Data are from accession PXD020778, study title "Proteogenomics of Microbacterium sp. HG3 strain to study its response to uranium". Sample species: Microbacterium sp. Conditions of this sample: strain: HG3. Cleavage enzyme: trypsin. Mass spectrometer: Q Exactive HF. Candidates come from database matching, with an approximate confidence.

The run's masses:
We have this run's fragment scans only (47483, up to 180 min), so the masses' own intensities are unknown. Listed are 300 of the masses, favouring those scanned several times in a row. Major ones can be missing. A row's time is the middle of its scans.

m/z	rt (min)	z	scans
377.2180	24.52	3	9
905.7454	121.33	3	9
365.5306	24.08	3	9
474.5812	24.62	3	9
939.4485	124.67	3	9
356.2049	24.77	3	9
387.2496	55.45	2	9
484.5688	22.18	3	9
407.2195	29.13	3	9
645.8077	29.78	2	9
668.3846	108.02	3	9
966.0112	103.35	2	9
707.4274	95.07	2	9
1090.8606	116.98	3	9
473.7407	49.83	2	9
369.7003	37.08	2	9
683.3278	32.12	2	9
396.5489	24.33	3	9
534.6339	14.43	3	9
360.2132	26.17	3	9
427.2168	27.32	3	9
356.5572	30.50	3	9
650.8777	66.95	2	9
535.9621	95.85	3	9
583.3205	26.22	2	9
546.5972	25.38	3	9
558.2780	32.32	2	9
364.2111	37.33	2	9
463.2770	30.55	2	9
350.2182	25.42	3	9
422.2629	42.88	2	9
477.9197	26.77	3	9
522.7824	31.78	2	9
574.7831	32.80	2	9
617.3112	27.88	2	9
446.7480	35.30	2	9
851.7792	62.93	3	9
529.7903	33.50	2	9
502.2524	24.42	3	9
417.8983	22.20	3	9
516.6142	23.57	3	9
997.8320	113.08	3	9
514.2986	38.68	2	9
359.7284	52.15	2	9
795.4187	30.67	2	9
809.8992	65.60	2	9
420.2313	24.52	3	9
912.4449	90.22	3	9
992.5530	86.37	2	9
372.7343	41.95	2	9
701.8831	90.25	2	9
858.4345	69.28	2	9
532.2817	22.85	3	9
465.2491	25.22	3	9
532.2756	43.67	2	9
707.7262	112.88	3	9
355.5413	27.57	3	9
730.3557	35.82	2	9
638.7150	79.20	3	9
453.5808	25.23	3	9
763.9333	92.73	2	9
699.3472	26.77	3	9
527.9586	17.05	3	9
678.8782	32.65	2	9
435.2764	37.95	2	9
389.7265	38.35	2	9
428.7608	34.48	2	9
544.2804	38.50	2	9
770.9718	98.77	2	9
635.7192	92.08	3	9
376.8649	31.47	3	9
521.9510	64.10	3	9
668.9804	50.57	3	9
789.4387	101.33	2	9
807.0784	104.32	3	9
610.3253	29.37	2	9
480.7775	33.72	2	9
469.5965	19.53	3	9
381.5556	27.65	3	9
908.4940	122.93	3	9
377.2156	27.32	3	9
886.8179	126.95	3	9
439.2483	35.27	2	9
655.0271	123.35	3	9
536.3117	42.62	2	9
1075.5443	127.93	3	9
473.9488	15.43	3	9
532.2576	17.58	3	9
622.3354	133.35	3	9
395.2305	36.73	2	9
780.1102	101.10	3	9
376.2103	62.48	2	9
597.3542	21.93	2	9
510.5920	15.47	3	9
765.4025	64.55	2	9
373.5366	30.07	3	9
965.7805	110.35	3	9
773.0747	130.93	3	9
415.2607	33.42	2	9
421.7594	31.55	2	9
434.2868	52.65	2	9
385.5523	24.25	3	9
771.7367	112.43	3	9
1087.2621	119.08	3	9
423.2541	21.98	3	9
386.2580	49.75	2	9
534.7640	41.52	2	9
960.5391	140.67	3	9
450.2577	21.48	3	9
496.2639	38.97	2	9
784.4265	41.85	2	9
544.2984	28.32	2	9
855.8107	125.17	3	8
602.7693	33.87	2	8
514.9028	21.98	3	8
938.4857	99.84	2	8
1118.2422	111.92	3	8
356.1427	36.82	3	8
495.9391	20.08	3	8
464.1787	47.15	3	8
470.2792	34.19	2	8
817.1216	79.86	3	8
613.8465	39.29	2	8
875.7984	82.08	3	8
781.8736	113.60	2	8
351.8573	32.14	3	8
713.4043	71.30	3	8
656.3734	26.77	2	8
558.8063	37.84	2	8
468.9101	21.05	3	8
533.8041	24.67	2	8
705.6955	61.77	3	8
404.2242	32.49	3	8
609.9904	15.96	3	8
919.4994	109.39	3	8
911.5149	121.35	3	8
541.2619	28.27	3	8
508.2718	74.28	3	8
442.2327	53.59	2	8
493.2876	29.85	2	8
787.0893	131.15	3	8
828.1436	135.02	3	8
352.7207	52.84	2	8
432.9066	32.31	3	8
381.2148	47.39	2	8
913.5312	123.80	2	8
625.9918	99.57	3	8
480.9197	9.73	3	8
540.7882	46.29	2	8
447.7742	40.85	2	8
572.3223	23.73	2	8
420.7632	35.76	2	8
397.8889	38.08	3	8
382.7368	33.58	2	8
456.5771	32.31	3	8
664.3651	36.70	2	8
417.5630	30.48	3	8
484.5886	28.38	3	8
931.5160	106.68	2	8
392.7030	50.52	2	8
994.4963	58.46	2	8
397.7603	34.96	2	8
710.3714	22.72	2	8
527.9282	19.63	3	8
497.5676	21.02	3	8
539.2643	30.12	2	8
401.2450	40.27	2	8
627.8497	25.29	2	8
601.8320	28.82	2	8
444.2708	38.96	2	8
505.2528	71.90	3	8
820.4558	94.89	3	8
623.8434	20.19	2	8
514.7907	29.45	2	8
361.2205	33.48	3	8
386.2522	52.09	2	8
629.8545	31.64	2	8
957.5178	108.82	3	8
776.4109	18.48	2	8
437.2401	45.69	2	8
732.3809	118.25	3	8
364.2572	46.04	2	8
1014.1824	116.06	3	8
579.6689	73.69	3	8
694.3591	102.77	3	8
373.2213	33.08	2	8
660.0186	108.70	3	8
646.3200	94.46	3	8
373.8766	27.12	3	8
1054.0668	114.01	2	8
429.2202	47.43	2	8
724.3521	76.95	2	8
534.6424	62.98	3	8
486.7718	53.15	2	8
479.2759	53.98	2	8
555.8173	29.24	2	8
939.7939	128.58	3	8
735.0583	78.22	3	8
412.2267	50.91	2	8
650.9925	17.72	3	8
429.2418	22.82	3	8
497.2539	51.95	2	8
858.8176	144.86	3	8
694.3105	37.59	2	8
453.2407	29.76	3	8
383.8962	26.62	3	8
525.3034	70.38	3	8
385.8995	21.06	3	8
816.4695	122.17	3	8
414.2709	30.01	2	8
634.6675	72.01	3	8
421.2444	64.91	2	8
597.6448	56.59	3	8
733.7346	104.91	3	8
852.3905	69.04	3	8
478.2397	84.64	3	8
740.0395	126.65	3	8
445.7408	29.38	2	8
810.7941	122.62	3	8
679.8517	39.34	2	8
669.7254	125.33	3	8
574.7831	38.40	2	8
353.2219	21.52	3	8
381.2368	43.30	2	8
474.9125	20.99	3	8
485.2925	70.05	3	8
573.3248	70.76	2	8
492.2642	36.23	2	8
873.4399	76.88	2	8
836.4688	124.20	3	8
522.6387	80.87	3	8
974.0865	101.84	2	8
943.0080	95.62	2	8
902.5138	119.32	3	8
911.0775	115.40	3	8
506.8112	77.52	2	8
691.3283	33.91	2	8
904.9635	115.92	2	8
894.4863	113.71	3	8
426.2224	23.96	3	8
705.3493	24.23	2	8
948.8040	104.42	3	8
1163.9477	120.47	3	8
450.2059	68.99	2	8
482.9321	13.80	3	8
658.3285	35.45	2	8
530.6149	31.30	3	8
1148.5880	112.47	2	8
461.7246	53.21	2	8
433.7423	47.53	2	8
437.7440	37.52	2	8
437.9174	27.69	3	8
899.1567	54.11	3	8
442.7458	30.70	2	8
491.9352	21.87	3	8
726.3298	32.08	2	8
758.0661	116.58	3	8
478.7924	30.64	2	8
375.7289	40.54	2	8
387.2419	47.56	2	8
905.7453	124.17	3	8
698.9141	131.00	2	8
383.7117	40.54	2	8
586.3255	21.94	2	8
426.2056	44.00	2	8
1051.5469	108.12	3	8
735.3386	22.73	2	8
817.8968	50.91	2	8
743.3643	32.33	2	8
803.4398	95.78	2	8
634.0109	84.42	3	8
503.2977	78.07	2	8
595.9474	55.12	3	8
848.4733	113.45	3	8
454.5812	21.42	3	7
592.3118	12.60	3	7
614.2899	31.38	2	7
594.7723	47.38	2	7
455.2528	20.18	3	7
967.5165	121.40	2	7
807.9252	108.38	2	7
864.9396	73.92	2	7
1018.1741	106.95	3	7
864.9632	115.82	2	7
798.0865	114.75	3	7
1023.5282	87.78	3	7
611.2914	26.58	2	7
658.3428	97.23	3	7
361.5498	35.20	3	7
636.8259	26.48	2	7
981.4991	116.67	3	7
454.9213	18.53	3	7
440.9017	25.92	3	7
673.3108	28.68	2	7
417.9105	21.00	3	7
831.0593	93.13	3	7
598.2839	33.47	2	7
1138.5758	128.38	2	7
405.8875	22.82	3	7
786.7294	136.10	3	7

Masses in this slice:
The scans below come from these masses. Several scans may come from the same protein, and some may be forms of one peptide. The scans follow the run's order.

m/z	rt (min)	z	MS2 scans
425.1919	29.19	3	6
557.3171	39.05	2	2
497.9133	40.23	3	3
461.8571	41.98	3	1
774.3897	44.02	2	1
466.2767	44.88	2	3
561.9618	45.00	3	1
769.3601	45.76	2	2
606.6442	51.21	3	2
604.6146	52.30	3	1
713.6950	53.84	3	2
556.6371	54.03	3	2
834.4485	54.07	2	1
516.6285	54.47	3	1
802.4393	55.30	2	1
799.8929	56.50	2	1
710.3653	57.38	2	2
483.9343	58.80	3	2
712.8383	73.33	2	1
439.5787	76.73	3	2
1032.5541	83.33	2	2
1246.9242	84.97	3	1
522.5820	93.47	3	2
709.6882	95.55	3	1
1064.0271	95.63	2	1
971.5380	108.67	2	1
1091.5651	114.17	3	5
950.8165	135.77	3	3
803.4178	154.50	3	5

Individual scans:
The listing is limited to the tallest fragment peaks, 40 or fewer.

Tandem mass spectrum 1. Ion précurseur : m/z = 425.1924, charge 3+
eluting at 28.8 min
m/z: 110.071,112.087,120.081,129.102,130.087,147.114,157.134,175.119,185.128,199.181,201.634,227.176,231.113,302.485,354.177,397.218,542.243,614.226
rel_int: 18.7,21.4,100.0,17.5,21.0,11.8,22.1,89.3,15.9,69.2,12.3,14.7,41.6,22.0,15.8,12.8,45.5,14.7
Peak labels: -
Potential peptides: no reliable match

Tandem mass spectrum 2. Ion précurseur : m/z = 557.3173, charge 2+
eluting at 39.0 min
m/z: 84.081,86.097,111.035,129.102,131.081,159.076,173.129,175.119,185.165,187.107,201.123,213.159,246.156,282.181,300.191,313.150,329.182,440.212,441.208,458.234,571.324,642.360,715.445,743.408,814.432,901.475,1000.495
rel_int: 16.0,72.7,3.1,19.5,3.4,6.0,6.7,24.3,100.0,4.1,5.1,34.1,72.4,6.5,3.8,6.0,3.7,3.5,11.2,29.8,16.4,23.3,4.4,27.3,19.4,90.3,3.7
Peak labels:
| m/z | ion |
|---|---|
| 175.119 | y1 +R |
| 246.156 | y2 +A |
| 458.234 | y4 +PD |
| 571.324 | y5 +L |
| 642.360 | y6 +A |
| 743.408 | y7 +T |
| 814.432 | y8 +A |
| 901.475 | y9 +S |
| 213.159 | b2 +VL |
| 300.191 | b3 +S |
| 441.208 | y4-NH3 |
| 282.181 | b3-H2O |
| 185.165 | a2 |
| 131.081 | int SA-CO |
| 159.076 | int SA |
| 173.129 | int LS-CO |
| 201.123 | int LS |
| 86.097 | imm(L/I) |
Potential peptides:
  VLSATALPDAR | almost certain

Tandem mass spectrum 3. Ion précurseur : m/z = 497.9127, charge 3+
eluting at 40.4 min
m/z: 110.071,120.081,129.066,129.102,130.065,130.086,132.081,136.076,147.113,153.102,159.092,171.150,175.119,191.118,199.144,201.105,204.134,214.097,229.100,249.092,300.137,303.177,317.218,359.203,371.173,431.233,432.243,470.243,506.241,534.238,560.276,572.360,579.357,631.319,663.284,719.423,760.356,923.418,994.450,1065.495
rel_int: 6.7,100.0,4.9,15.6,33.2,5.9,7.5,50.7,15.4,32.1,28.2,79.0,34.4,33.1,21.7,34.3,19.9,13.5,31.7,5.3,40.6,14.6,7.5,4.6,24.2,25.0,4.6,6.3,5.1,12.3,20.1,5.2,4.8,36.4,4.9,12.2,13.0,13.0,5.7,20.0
Peak labels:
| m/z | ion |
|---|---|
| 175.119 | y1 +R |
| 303.177 | y2 +Q |
| 431.233 | y3 +Q |
| 560.276 | y4 +E |
| 631.319 | y5 +A |
| 760.356 | y6 +E |
| 923.418 | y7 +Y |
| 994.450 | y8 +A |
| 1065.495 | y9 +A |
| 199.144 | b2 +VV |
| 171.150 | a2 |
| 300.137 | int PMA |
| 371.173 | int PMAA |
| 534.238 | int PMAAY |
| 663.284 | int PMAAYE |
| 136.076 | imm(Y) |
Potential peptides:
  VVPMAAYEAEQQR | almost certain
Source protein: Membrane protein insertase YidC (yidC, A0AAD3ZX60, Microbacterium maritypicum)

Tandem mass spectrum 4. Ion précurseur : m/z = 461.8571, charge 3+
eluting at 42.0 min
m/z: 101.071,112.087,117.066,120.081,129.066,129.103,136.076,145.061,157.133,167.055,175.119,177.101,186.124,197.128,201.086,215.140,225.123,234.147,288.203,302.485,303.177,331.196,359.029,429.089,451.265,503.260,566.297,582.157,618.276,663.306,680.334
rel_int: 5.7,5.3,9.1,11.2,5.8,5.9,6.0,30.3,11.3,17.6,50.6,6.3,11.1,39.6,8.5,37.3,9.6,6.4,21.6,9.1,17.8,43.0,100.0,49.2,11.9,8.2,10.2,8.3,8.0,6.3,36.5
Peak labels: -
Potential peptides: no reliable match

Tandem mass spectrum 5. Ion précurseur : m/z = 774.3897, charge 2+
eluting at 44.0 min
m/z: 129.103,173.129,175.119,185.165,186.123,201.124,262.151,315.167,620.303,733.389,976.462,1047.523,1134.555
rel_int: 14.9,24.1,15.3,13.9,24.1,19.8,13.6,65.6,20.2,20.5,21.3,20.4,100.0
Peak labels:
| m/z | ion |
|---|---|
| 175.119 | y1 +R |
| 262.151 | y2 +S |
| 620.303 | y6 |
| 733.389 | y7 +L |
| 976.462 | y9 +EN |
| 1047.523 | y10 +A |
| 1134.555 | y11 +S |
| 201.124 | b2 +SL |
| 315.167 | b3 +N |
| 173.129 | a2 |
Potential peptides:
  SLNVSAENLSAAESR | almost certain

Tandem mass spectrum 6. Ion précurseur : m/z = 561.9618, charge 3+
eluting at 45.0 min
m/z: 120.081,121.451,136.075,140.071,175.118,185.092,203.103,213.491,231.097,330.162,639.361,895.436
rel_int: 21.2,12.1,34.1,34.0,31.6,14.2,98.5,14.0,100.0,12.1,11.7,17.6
Peak labels:
| m/z | ion |
|---|---|
| 175.118 | y1 +R |
| 639.361 | y5 |
| 231.097 | b2 +TE |
| 330.162 | b3 +V |
| 895.436 | y8-NH3 |
| 203.103 | a2 |
Potential peptides:
  TEVTDLISGEPPNRR | highly likely
Source protein: Helix-turn-helix domain-containing protein (NMQ05_12465, A0ACD4B2Q4, Microbacterium maritypicum)

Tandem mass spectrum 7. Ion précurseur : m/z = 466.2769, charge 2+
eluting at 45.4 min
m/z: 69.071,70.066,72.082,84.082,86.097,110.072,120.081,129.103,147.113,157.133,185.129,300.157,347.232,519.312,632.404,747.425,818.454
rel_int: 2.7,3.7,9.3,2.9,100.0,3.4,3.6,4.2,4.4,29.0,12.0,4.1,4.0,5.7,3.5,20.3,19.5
Peak labels:
| m/z | ion |
|---|---|
| 147.113 | y1 +K |
| 347.232 | y3 +SL |
| 519.312 | y5 +TA |
| 632.404 | y6 +L |
| 747.425 | y7 +D |
| 818.454 | y8 +A |
| 185.129 | b2 +IA |
| 300.157 | b3 +D |
| 129.103 | y1-H2O |
| 157.133 | a2 |
| 84.082 | imm(K-NH3) |
| 86.097 | imm(L/I) |
Potential peptides:
  IADLTASLK | almost certain
Source protein: Alanine--tRNA ligase (alaS, A0AAD3X4U3, Microbacterium maritypicum)

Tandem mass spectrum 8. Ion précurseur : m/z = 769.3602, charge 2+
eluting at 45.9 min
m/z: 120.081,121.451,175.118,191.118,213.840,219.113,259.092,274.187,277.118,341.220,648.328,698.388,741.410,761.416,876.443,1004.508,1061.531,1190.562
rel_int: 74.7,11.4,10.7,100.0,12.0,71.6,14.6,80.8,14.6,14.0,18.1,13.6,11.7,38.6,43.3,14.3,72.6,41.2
Peak labels:
| m/z | ion |
|---|---|
| 175.118 | y1 +R |
| 274.187 | y2 +V |
| 648.328 | y6 |
| 761.416 | y7 +L |
| 876.443 | y8 +D |
| 1004.508 | y10 +GA |
| 1061.531 | y11 +G |
| 1190.562 | y12 +E |
| 219.113 | b2 +AF |
| 191.118 | a2 |
| 259.092 | int EE |
| 277.118 | int FE |
| 120.081 | imm(F) |
Potential peptides:
  AFEEGGADLSATDVR | almost certain

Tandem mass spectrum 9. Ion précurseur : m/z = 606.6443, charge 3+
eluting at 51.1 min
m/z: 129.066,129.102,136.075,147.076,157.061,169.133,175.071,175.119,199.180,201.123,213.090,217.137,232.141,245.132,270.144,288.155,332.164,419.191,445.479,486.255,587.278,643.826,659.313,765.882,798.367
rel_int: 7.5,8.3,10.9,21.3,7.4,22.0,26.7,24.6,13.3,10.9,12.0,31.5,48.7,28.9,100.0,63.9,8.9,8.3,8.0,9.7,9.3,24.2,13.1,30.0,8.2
Peak labels:
| m/z | ion |
|---|---|
| 175.119 | y1 +R |
| 232.141 | y2 +G |
| 659.313 | y6 |
| 486.255 | y9++ +GVR |
| 587.278 | y11++ +SD |
| 643.826 | y12++ +L |
| 765.882 | y14++ +ML |
| 175.071 | b2 +SS |
| 288.155 | b3 +L |
| 419.191 | b4 +M |
| 157.061 | b2-H2O |
| 270.144 | b3-H2O |
| 147.076 | a2 |
| 201.123 | int SL |
| 217.137 | int LM-CO |
| 245.132 | int LM |
| 332.164 | int SLM |
Potential peptides:
  SSLMLLSDGVRPSNEGR | almost certain
Source protein: Alanine--tRNA ligase (alaS, A0AAD3X4U3, Microbacterium maritypicum)

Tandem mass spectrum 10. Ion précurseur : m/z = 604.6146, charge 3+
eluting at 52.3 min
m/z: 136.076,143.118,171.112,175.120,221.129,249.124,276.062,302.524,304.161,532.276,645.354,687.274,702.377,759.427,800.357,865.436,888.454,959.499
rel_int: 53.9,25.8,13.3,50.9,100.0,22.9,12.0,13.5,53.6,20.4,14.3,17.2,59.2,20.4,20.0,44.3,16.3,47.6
Peak labels:
| m/z | ion |
|---|---|
| 175.120 | y1 +R |
| 304.161 | y2 +E |
| 532.276 | y4 +ID |
| 645.354 | y5 +I |
| 702.377 | y6 +G |
| 865.436 | y7 +Y |
| 687.274 | b6 |
| 800.357 | b7 +I |
| 143.118 | int GI-CO |
| 171.112 | int GI |
| 136.076 | imm(Y) |
Potential peptides:
  FSHDEAIM[Oxidation]YGIIDER | almost certain
Source protein: Fumarylacetoacetate hydrolase family protein (NMQ05_10020, A0ACD4B1T4, Microbacterium maritypicum)

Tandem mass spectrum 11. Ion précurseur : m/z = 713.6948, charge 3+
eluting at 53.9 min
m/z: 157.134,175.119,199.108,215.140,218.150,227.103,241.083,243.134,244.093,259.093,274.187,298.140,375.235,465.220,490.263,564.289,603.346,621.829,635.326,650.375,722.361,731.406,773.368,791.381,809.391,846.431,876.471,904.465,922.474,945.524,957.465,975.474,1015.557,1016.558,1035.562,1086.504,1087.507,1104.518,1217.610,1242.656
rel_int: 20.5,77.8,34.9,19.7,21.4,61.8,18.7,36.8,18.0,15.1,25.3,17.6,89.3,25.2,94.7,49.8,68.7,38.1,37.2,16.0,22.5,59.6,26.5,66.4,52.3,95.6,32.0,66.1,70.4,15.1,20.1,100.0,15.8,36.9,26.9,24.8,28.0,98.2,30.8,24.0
Peak labels:
| m/z | ion |
|---|---|
| 175.119 | y1 +R |
| 274.187 | y2 +V |
| 375.235 | y3 +T |
| 490.263 | y4 +D |
| 603.346 | y5 +L |
| 731.406 | y6 +Q |
| 846.431 | y7 +D |
| 975.474 | y8 +E |
| 1104.518 | y9 +E |
| 1217.610 | y10 +L |
| 465.220 | b5 |
| 564.289 | b6 +V |
| 635.326 | b7 +A |
| 722.361 | b8 +S |
| 809.391 | b9 +S |
| 922.474 | b10 +L |
| 1035.562 | b11 +L |
| 957.465 | y8-H2O |
| 1086.504 | y9-H2O |
| 791.381 | b9-H2O |
| 904.465 | b10-H2O |
| 215.140 | int LE-CO |
| 241.083 | int EE-H2O |
| 243.134 | int LE |
| 244.093 | int DQ |
| 259.093 | int EE |
| 1087.507 | y9-H2O M+1 |
Potential peptides:
  AQGHAVASSLLEEDQLDTVR | almost certain

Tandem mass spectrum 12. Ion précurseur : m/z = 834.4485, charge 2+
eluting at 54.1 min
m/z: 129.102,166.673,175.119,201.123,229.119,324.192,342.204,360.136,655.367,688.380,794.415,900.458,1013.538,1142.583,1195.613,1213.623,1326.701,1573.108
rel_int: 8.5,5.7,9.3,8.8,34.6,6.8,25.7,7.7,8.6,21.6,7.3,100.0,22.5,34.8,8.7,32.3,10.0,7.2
Peak labels:
| m/z | ion |
|---|---|
| 175.119 | y1 +R |
| 688.380 | y6 |
| 900.458 | y8 +PD |
| 1013.538 | y9 +I |
| 1142.583 | y10 +E |
| 1213.623 | y11 +A |
| 1326.701 | y12 +L |
| 229.119 | b2 +EV |
| 342.204 | b3 +L |
| 655.367 | b6 +LAE |
| 1195.613 | y11-H2O |
| 324.192 | b3-H2O |
| 201.123 | a2 |
Potential peptides:
  EVLLAEIPDAEQGKR | almost certain

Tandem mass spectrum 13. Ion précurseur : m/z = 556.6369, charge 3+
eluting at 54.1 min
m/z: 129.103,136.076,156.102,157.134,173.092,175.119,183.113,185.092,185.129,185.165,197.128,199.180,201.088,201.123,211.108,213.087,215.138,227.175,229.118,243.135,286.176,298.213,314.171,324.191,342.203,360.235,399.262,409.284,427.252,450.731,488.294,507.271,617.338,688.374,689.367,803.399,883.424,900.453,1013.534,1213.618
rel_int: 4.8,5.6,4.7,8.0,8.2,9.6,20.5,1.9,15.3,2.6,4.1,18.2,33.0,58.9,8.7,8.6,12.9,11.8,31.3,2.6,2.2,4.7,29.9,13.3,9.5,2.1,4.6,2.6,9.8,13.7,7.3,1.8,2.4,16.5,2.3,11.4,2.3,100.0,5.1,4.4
The same neutral mass as scan 12, at another charge and at about the same time. Recurring here: scan 12's b2, b3, y1, y6, y8, y9 and y11.
Peak labels:
| m/z | ion |
|---|---|
| 175.119 | y1 +R |
| 360.235 | y3 +GK |
| 488.294 | y4 +Q |
| 617.338 | y5 +E |
| 688.374 | y6 +A |
| 803.399 | y7 +D |
| 900.453 | y8 +P |
| 450.731 | y8++ |
| 1013.534 | y9 +I |
| 507.271 | y9++ |
| 1213.618 | y11 +AE |
| 229.118 | b2 +EV |
| 342.203 | b3 +L |
| 883.424 | y8-NH3 |
| 211.108 | b2-H2O |
| 324.191 | b3-H2O |
| 201.123 | a2 |
| 157.134 | int LA-CO |
| 173.092 | int AE-CO |
| 185.092 | int PD-CO |
| 185.129 | int LA |
| 199.180 | int LL-CO |
| 201.088 | int AE |
| 213.087 | int PD |
| 215.138 | int EI-CO |
| 227.175 | int LL |
| 243.135 | int EI |
| 298.213 | int LLA |
| 314.171 | int LAE |
Potential peptides:
  EVLLAEIPDAEQGKR | almost certain

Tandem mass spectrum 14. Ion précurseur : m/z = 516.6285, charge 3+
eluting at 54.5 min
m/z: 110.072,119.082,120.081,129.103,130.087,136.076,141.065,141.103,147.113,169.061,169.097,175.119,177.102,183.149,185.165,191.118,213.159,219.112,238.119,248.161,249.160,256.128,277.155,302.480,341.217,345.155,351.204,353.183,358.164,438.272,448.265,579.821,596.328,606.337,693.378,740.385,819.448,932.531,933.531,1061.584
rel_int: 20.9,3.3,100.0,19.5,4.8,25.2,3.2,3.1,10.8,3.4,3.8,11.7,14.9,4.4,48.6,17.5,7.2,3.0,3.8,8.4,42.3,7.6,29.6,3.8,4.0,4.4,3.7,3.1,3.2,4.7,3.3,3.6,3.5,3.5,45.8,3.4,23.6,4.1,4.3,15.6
Peak labels:
| m/z | ion |
|---|---|
| 175.119 | y1 +R |
| 596.328 | y6 |
| 693.378 | y7 +P |
| 1061.584 | y11 |
| 579.821 | y12++ +P |
| 277.155 | b2 +IY |
| 249.160 | a2 |
| 238.119 | int PAS-H2O |
| 256.128 | int PAS |
| 353.183 | int PPAS |
| 110.072 | imm(H) |
| 136.076 | imm(Y) |
Potential peptides:
  IYLPPASIPGGHGLR | highly likely
Source protein: Helix-turn-helix domain-containing protein (NMQ05_12465, A0ACD4B2Q4, Microbacterium maritypicum)

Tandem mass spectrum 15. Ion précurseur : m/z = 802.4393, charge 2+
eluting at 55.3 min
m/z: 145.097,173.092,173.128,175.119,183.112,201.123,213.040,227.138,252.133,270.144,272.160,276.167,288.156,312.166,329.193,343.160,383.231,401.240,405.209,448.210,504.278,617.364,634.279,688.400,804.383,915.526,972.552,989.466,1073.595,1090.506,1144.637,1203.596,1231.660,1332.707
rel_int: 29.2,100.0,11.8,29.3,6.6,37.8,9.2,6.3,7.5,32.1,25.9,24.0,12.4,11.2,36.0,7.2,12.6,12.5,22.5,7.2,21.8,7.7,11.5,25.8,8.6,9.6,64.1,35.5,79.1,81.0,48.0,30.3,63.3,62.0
Peak labels:
| m/z | ion |
|---|---|
| 175.119 | y1 +R |
| 276.167 | y2 +T |
| 405.209 | y3 +E |
| 504.278 | y4 +V |
| 617.364 | y5 +L |
| 688.400 | y6 +A |
| 915.526 | y8 +NL |
| 972.552 | y9 +G |
| 1073.595 | y10 +T |
| 1144.637 | y11 +A |
| 1231.660 | y12 +S |
| 1332.707 | y13 +T |
| 173.092 | b2 +TA |
| 272.160 | b3 +V |
| 145.097 | a2 |
| 173.128 | int VT-CO |
| 183.112 | int VT-H2O |
| 201.123 | int VT |
| 270.144 | int VTS-H2O |
| 288.156 | int VTS |
Potential peptides:
  TAVTSATGNLALVETR | almost certain

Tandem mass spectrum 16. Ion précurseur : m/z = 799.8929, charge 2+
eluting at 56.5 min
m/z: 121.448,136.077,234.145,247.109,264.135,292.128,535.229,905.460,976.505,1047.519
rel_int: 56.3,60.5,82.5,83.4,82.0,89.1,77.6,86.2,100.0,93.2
Peak labels:
| m/z | ion |
|---|---|
| 234.145 | y2 +SK |
| 905.460 | y9 |
| 976.505 | y10 +A |
| 1047.519 | y11 +A |
| 292.128 | b2 +QY |
| 535.229 | b4-NH3 |
| 264.135 | a2 |
| 136.077 | imm(Y) |
Potential peptides:
  QYIM[Oxidation]AAGADLSDISK | highly likely

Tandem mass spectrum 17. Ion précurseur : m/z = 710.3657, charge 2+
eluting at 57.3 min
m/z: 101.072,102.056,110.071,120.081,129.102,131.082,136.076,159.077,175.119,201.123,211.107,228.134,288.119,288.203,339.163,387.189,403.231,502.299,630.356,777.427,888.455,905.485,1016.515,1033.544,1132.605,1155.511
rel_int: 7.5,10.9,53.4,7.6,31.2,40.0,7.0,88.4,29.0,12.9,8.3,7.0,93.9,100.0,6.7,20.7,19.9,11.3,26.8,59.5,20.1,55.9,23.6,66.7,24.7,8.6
Peak labels:
| m/z | ion |
|---|---|
| 175.119 | y1 +R |
| 288.203 | y2 +L |
| 403.231 | y3 +D |
| 502.299 | y4 +V |
| 630.356 | y5 +Q |
| 777.427 | y6 +F |
| 905.485 | y7 +Q |
| 1033.544 | y8 +Q |
| 1132.605 | y9 +V |
| 159.077 | b2 +SA |
| 288.119 | b3 +E |
| 387.189 | b4 +V |
| 888.455 | y7-NH3 |
| 1016.515 | y8-NH3 |
| 131.082 | a2 |
| 228.134 | int VQ |
| 101.072 | imm(Q) |
| 102.056 | imm(E) |
| 120.081 | imm(F) |
Potential peptides:
  SAEVQQFQVDLR | almost certain
Source protein: HSP90 family protein (F6W70_03250, A0AAD3X503, Microbacterium maritypicum)

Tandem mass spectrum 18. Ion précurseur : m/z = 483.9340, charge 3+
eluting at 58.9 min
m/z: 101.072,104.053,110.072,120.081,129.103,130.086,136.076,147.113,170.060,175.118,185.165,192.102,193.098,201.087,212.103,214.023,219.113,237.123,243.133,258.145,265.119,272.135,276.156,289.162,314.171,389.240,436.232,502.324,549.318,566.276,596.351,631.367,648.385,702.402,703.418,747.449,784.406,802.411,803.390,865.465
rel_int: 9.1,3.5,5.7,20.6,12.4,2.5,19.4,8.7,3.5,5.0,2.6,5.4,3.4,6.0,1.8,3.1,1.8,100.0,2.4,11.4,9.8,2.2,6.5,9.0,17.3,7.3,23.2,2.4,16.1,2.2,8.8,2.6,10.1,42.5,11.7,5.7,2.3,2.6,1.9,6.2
Peak labels:
| m/z | ion |
|---|---|
| 175.118 | y1 +R |
| 289.162 | y3 +GG |
| 436.232 | y4 +F |
| 549.318 | y5 +L |
| 648.385 | y6 +V |
| 747.449 | y7 +V |
| 802.411 | b7 |
| 272.135 | y3-NH3 |
| 631.367 | y6-NH3 |
| 784.406 | b7-H2O |
| 101.072 | imm(Q) |
| 104.053 | imm(M) |
| 120.081 | imm(F) |
Potential peptides:
  MDKQTVVVLFGGR | almost certain
Source protein: D-alanine--D-alanine ligase (ddl, A0AAJ5SLT5, Microbacterium maritypicum)

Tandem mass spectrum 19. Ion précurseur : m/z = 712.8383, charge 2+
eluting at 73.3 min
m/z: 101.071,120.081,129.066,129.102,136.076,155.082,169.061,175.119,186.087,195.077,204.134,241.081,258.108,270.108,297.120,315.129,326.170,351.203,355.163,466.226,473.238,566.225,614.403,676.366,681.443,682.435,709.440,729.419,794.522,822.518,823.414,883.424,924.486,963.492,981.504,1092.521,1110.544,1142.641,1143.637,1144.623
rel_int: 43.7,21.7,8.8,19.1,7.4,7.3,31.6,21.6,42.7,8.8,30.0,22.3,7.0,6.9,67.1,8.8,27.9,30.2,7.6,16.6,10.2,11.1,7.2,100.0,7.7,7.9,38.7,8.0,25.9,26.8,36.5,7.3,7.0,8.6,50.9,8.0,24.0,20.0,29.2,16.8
Peak labels:
| m/z | ion |
|---|---|
| 204.134 | y2 +GK |
| 351.203 | y3 +F |
| 466.226 | y4 +D |
| 676.366 | y6 +PL |
| 924.486 | y8 +TF |
| 981.504 | y9 +G |
| 1110.544 | y10 +E |
| 315.129 | b3 +EGQ |
| 129.102 | y1-H2O |
| 963.492 | y9-H2O |
| 1092.521 | y10-H2O |
| 169.061 | b2-H2O |
| 297.120 | b3-H2O |
| 186.087 | int GQ |
| 258.108 | int QE |
| 326.170 | int PLD |
| 473.238 | int FPLD |
| 101.071 | imm(Q) |
| 120.081 | imm(F) |
Potential peptides:
  EGQEGTFPLDFGK | almost certain

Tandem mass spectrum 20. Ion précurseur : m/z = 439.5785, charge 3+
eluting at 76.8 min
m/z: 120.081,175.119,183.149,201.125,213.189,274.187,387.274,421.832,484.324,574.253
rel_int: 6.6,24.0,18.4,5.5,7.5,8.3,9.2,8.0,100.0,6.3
Peak labels:
| m/z | ion |
|---|---|
| 175.119 | y1 +R |
| 274.187 | y2 +V |
| 387.274 | y3 +I |
| 484.324 | y4 +P |
| 574.253 | b5-H2O |
Potential peptides:
  EYDIAAAVPIVR | highly likely
Source protein: Histidinol-phosphatase (PWF71_09480, A0AAJ5SGY7, Microbacterium maritypicum)

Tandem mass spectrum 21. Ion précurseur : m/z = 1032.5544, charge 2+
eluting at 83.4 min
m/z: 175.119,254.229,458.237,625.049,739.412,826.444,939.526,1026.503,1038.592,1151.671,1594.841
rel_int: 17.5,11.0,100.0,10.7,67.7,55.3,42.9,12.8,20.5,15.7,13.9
Peak labels:
| m/z | ion |
|---|---|
| 175.119 | y1 +R |
| 458.237 | y4 +PAD |
| 739.412 | y7 +PAI |
| 826.444 | y8 +S |
| 939.526 | y9 +L |
| 1038.592 | y10 +V |
| 1151.671 | y11 +L |
| 1594.841 | y15 |
| 1026.503 | b10 |
Potential peptides:
  AVLGEGEEQLVLSPAIPADR | highly likely

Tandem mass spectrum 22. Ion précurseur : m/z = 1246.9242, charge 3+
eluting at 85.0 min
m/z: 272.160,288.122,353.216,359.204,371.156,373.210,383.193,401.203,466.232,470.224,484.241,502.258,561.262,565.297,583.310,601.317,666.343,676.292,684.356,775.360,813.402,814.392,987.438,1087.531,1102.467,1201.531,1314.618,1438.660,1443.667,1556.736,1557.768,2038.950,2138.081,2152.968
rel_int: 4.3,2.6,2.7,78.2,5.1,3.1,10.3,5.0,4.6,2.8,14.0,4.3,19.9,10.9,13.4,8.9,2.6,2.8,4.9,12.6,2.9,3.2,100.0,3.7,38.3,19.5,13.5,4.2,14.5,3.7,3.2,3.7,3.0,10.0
Peak labels:
| m/z | ion |
|---|---|
| 359.204 | y3 +PSR |
| 561.262 | y5 +SD |
| 676.292 | y6 +D |
| 775.360 | y7 +V |
| 987.438 | y9 +PD |
| 1102.467 | y10 +D |
| 1201.531 | y11 +V |
| 1314.618 | y12 +L |
| 1443.667 | y13 +E |
| 1556.736 | y14 +I |
| 2038.950 | y18 |
| 272.160 | b3 +LGT |
| 401.203 | b4 +E |
| 502.258 | b5 +T |
| 601.317 | b6 +V |
| 1087.531 | b10 |
| 383.193 | b4-H2O |
| 484.241 | b5-H2O |
| 583.310 | b6-H2O |
| 684.356 | b7-H2O |
| 813.402 | b8-H2O |
| 373.210 | a4 |
| 288.122 | int GTE |
Potential peptides:
  LGTETVTEQQQVTADVSHEEIELVDPDVDSDPSR | highly likely

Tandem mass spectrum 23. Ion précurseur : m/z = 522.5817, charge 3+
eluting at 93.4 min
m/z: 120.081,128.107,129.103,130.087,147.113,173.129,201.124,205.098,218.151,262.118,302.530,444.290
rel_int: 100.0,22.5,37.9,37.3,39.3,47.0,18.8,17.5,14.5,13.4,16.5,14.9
Peak labels:
| m/z | ion |
|---|---|
| 147.113 | y1 +K |
| 218.151 | y2 +A |
| 129.103 | y1-H2O |
| 130.087 | y1-NH3 |
| 201.124 | y2-NH3 |
| 120.081 | imm(F) |
Potential peptides:
  FPTTWDEWVDAAK | about even

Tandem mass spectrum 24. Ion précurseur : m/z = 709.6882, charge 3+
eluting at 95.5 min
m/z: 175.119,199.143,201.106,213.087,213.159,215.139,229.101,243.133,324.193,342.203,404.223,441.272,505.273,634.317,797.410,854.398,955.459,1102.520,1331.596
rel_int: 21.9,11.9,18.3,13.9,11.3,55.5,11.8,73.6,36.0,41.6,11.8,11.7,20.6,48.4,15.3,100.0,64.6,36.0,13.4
Peak labels:
| m/z | ion |
|---|---|
| 175.119 | y1 +R |
| 404.223 | y4 +TGA |
| 505.273 | y5 +T |
| 634.317 | y6 +E |
| 854.398 | y8 +GY |
| 955.459 | y9 +T |
| 1102.520 | y10 +F |
| 243.133 | b2 +EL |
| 342.203 | b3 +V |
| 441.272 | b4 +V |
| 324.193 | b3-H2O |
| 215.139 | a2 |
| 199.143 | int VV |
| 201.106 | int PM-CO |
| 213.087 | int DP |
| 213.159 | int LV |
| 229.101 | int PM |
Potential peptides:
  ELVVLAGDPMFTGYETTGAR | almost certain
Source protein: Fumarylacetoacetate hydrolase family protein (NMQ05_10020, A0ACD4B1T4, Microbacterium maritypicum)

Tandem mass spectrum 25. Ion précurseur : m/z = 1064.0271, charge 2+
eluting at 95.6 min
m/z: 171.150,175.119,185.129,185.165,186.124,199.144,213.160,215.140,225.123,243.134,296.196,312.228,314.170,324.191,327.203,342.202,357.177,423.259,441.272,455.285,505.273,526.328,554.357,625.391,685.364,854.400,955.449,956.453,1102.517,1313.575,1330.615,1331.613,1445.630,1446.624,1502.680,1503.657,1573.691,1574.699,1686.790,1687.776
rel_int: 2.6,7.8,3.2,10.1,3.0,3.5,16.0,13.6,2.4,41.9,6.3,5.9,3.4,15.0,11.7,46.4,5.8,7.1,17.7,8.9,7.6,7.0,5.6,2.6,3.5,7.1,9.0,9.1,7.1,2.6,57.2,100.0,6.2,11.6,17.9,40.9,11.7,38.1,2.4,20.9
Same neutral mass as scan 24, in a different charge state and at about the same time. Recurring here: scan 24's b2, b3, b4, y1, y5, y8, y9 and y10.
Peak labels:
| m/z | ion |
|---|---|
| 175.119 | y1 +R |
| 505.273 | y5 |
| 854.400 | y8 +GYE |
| 955.449 | y9 +T |
| 1102.517 | y10 +F |
| 1330.615 | y12 +PM |
| 1445.630 | y13 +D |
| 1573.691 | y15 +AG |
| 1686.790 | y16 +L |
| 243.134 | b2 +EL |
| 342.202 | b3 +V |
| 441.272 | b4 +V |
| 554.357 | b5 +L |
| 625.391 | b6 +A |
| 1313.575 | y12-NH3 |
| 225.123 | b2-H2O |
| 324.191 | b3-H2O |
| 423.259 | b4-H2O |
| 215.140 | a2 |
| 171.150 | int VV-CO |
| 185.129 | int LA |
| 185.165 | int LV-CO |
| 199.144 | int VV |
| 213.160 | int LV |
| 312.228 | int LVV |
| 357.177 | int LAGD |
| 956.453 | y9 M+1 |
Potential peptides:
  ELVVLAGDPMFTGYETTGAR | almost certain
Source protein: Fumarylacetoacetate hydrolase family protein (NMQ05_10020, A0ACD4B1T4, Microbacterium maritypicum)

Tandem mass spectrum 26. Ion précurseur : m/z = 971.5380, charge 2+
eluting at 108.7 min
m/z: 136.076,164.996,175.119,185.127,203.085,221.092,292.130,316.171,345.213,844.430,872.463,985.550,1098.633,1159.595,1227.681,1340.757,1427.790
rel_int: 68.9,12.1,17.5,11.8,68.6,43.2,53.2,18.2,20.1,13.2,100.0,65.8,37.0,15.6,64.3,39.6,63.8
Peak labels:
| m/z | ion |
|---|---|
| 175.119 | y1 +R |
| 872.463 | y7 |
| 985.550 | y8 +L |
| 1098.633 | y9 +I |
| 1227.681 | y10 +E |
| 1340.757 | y11 +L |
| 1427.790 | y12 +S |
| 203.085 | b2 +AM |
| 316.171 | b3 +L |
| 844.430 | b8 |
| 185.127 | int LA |
Potential peptides:
  AMLAQSLEILPIEC[Carbamidomethyl]VVR | highly likely

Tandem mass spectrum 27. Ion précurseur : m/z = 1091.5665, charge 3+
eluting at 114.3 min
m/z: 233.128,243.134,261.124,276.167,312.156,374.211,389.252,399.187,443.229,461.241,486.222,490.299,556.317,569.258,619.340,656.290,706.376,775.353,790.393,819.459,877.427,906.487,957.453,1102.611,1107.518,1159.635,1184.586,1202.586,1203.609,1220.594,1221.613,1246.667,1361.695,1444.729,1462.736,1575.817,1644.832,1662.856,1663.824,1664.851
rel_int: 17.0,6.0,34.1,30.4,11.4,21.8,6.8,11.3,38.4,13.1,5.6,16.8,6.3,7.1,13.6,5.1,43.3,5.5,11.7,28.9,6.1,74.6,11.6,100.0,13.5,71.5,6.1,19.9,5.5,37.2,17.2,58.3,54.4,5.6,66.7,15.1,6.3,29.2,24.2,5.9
Peak labels: -
Potential peptides: none found

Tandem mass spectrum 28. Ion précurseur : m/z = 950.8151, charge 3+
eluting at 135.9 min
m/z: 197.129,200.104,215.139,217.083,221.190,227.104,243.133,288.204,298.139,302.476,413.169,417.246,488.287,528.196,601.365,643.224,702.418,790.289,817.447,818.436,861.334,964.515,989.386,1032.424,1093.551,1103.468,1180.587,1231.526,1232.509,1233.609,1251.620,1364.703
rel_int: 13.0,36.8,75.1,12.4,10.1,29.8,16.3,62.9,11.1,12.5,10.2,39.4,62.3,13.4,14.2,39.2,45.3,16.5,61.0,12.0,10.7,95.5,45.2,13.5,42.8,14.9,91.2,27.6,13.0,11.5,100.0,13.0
Peak labels: -
Potential peptides: unidentified

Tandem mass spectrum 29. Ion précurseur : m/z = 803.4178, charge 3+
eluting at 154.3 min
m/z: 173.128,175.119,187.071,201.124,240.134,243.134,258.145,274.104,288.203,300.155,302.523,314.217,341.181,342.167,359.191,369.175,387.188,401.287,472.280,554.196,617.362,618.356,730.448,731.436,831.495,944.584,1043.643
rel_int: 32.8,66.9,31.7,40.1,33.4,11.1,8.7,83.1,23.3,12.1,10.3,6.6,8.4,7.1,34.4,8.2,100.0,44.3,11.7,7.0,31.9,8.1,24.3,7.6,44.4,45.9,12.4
Peak labels: -
Potential peptides: no reliable match

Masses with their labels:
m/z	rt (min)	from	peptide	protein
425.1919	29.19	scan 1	unknown	-
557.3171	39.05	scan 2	VLSATALPDAR	-
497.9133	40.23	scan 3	VVPMAAYEAEQQR	yidC
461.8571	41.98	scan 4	unknown	-
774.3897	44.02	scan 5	SLNVSAENLSAAESR	-
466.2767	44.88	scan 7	IADLTASLK	alaS
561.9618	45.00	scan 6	TEVTDLISGEPPNRR	Helix-turn-helix domain-containing protein (A0ACD4B2Q4)
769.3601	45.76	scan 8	AFEEGGADLSATDVR	-
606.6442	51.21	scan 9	SSLMLLSDGVRPSNEGR	alaS
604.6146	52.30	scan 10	FSHDEAIM[Oxidation]YGIIDER	Fumarylacetoacetate hydrolase family protein (A0ACD4B1T4)
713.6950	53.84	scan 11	AQGHAVASSLLEEDQLDTVR	-
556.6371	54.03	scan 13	EVLLAEIPDAEQGKR	-
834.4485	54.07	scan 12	EVLLAEIPDAEQGKR	-
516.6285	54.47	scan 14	IYLPPASIPGGHGLR	Helix-turn-helix domain-containing protein (A0ACD4B2Q4)
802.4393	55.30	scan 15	TAVTSATGNLALVETR	-
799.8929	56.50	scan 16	QYIM[Oxidation]AAGADLSDISK	-
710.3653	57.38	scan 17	SAEVQQFQVDLR	HSP90 family protein (A0AAD3X503)
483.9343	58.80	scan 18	MDKQTVVVLFGGR	ddl
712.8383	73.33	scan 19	EGQEGTFPLDFGK	-
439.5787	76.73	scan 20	EYDIAAAVPIVR	Histidinol-phosphatase (A0AAJ5SGY7)
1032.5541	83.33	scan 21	AVLGEGEEQLVLSPAIPADR	-
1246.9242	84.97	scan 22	LGTETVTEQQQVTADVSHEEIELVDPDVDSDPSR	-
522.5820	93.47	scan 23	FPTTWDEWVDAAK (uncertain)	-
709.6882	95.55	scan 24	ELVVLAGDPMFTGYETTGAR	Fumarylacetoacetate hydrolase family protein (A0ACD4B1T4)
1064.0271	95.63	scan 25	ELVVLAGDPMFTGYETTGAR	Fumarylacetoacetate hydrolase family protein (A0ACD4B1T4)
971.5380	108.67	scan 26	AMLAQSLEILPIEC[Carbamidomethyl]VVR	-
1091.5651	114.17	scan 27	unknown	-
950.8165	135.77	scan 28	unknown	-
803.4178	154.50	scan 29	unknown	-

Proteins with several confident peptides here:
- Scans 6 and 14: 2 peptides of Helix-turn-helix domain-containing protein (NMQ05_12465, A0ACD4B2Q4, Microbacterium maritypicum). These scans cover residues 64-78 and 213-227 of its 480 residues.
- Scans 7 and 9: 2 peptides of Alanine--tRNA ligase (alaS, A0AAD3X4U3, Microbacterium maritypicum). These scans cover residues 287-303 and 740-748 of its 886 residues.
- Scans 10, 24 and 25: 2 peptides of Fumarylacetoacetate hydrolase family protein (NMQ05_10020, A0ACD4B1T4, Microbacterium maritypicum). These scans cover residues 6-40 of its 258 residues.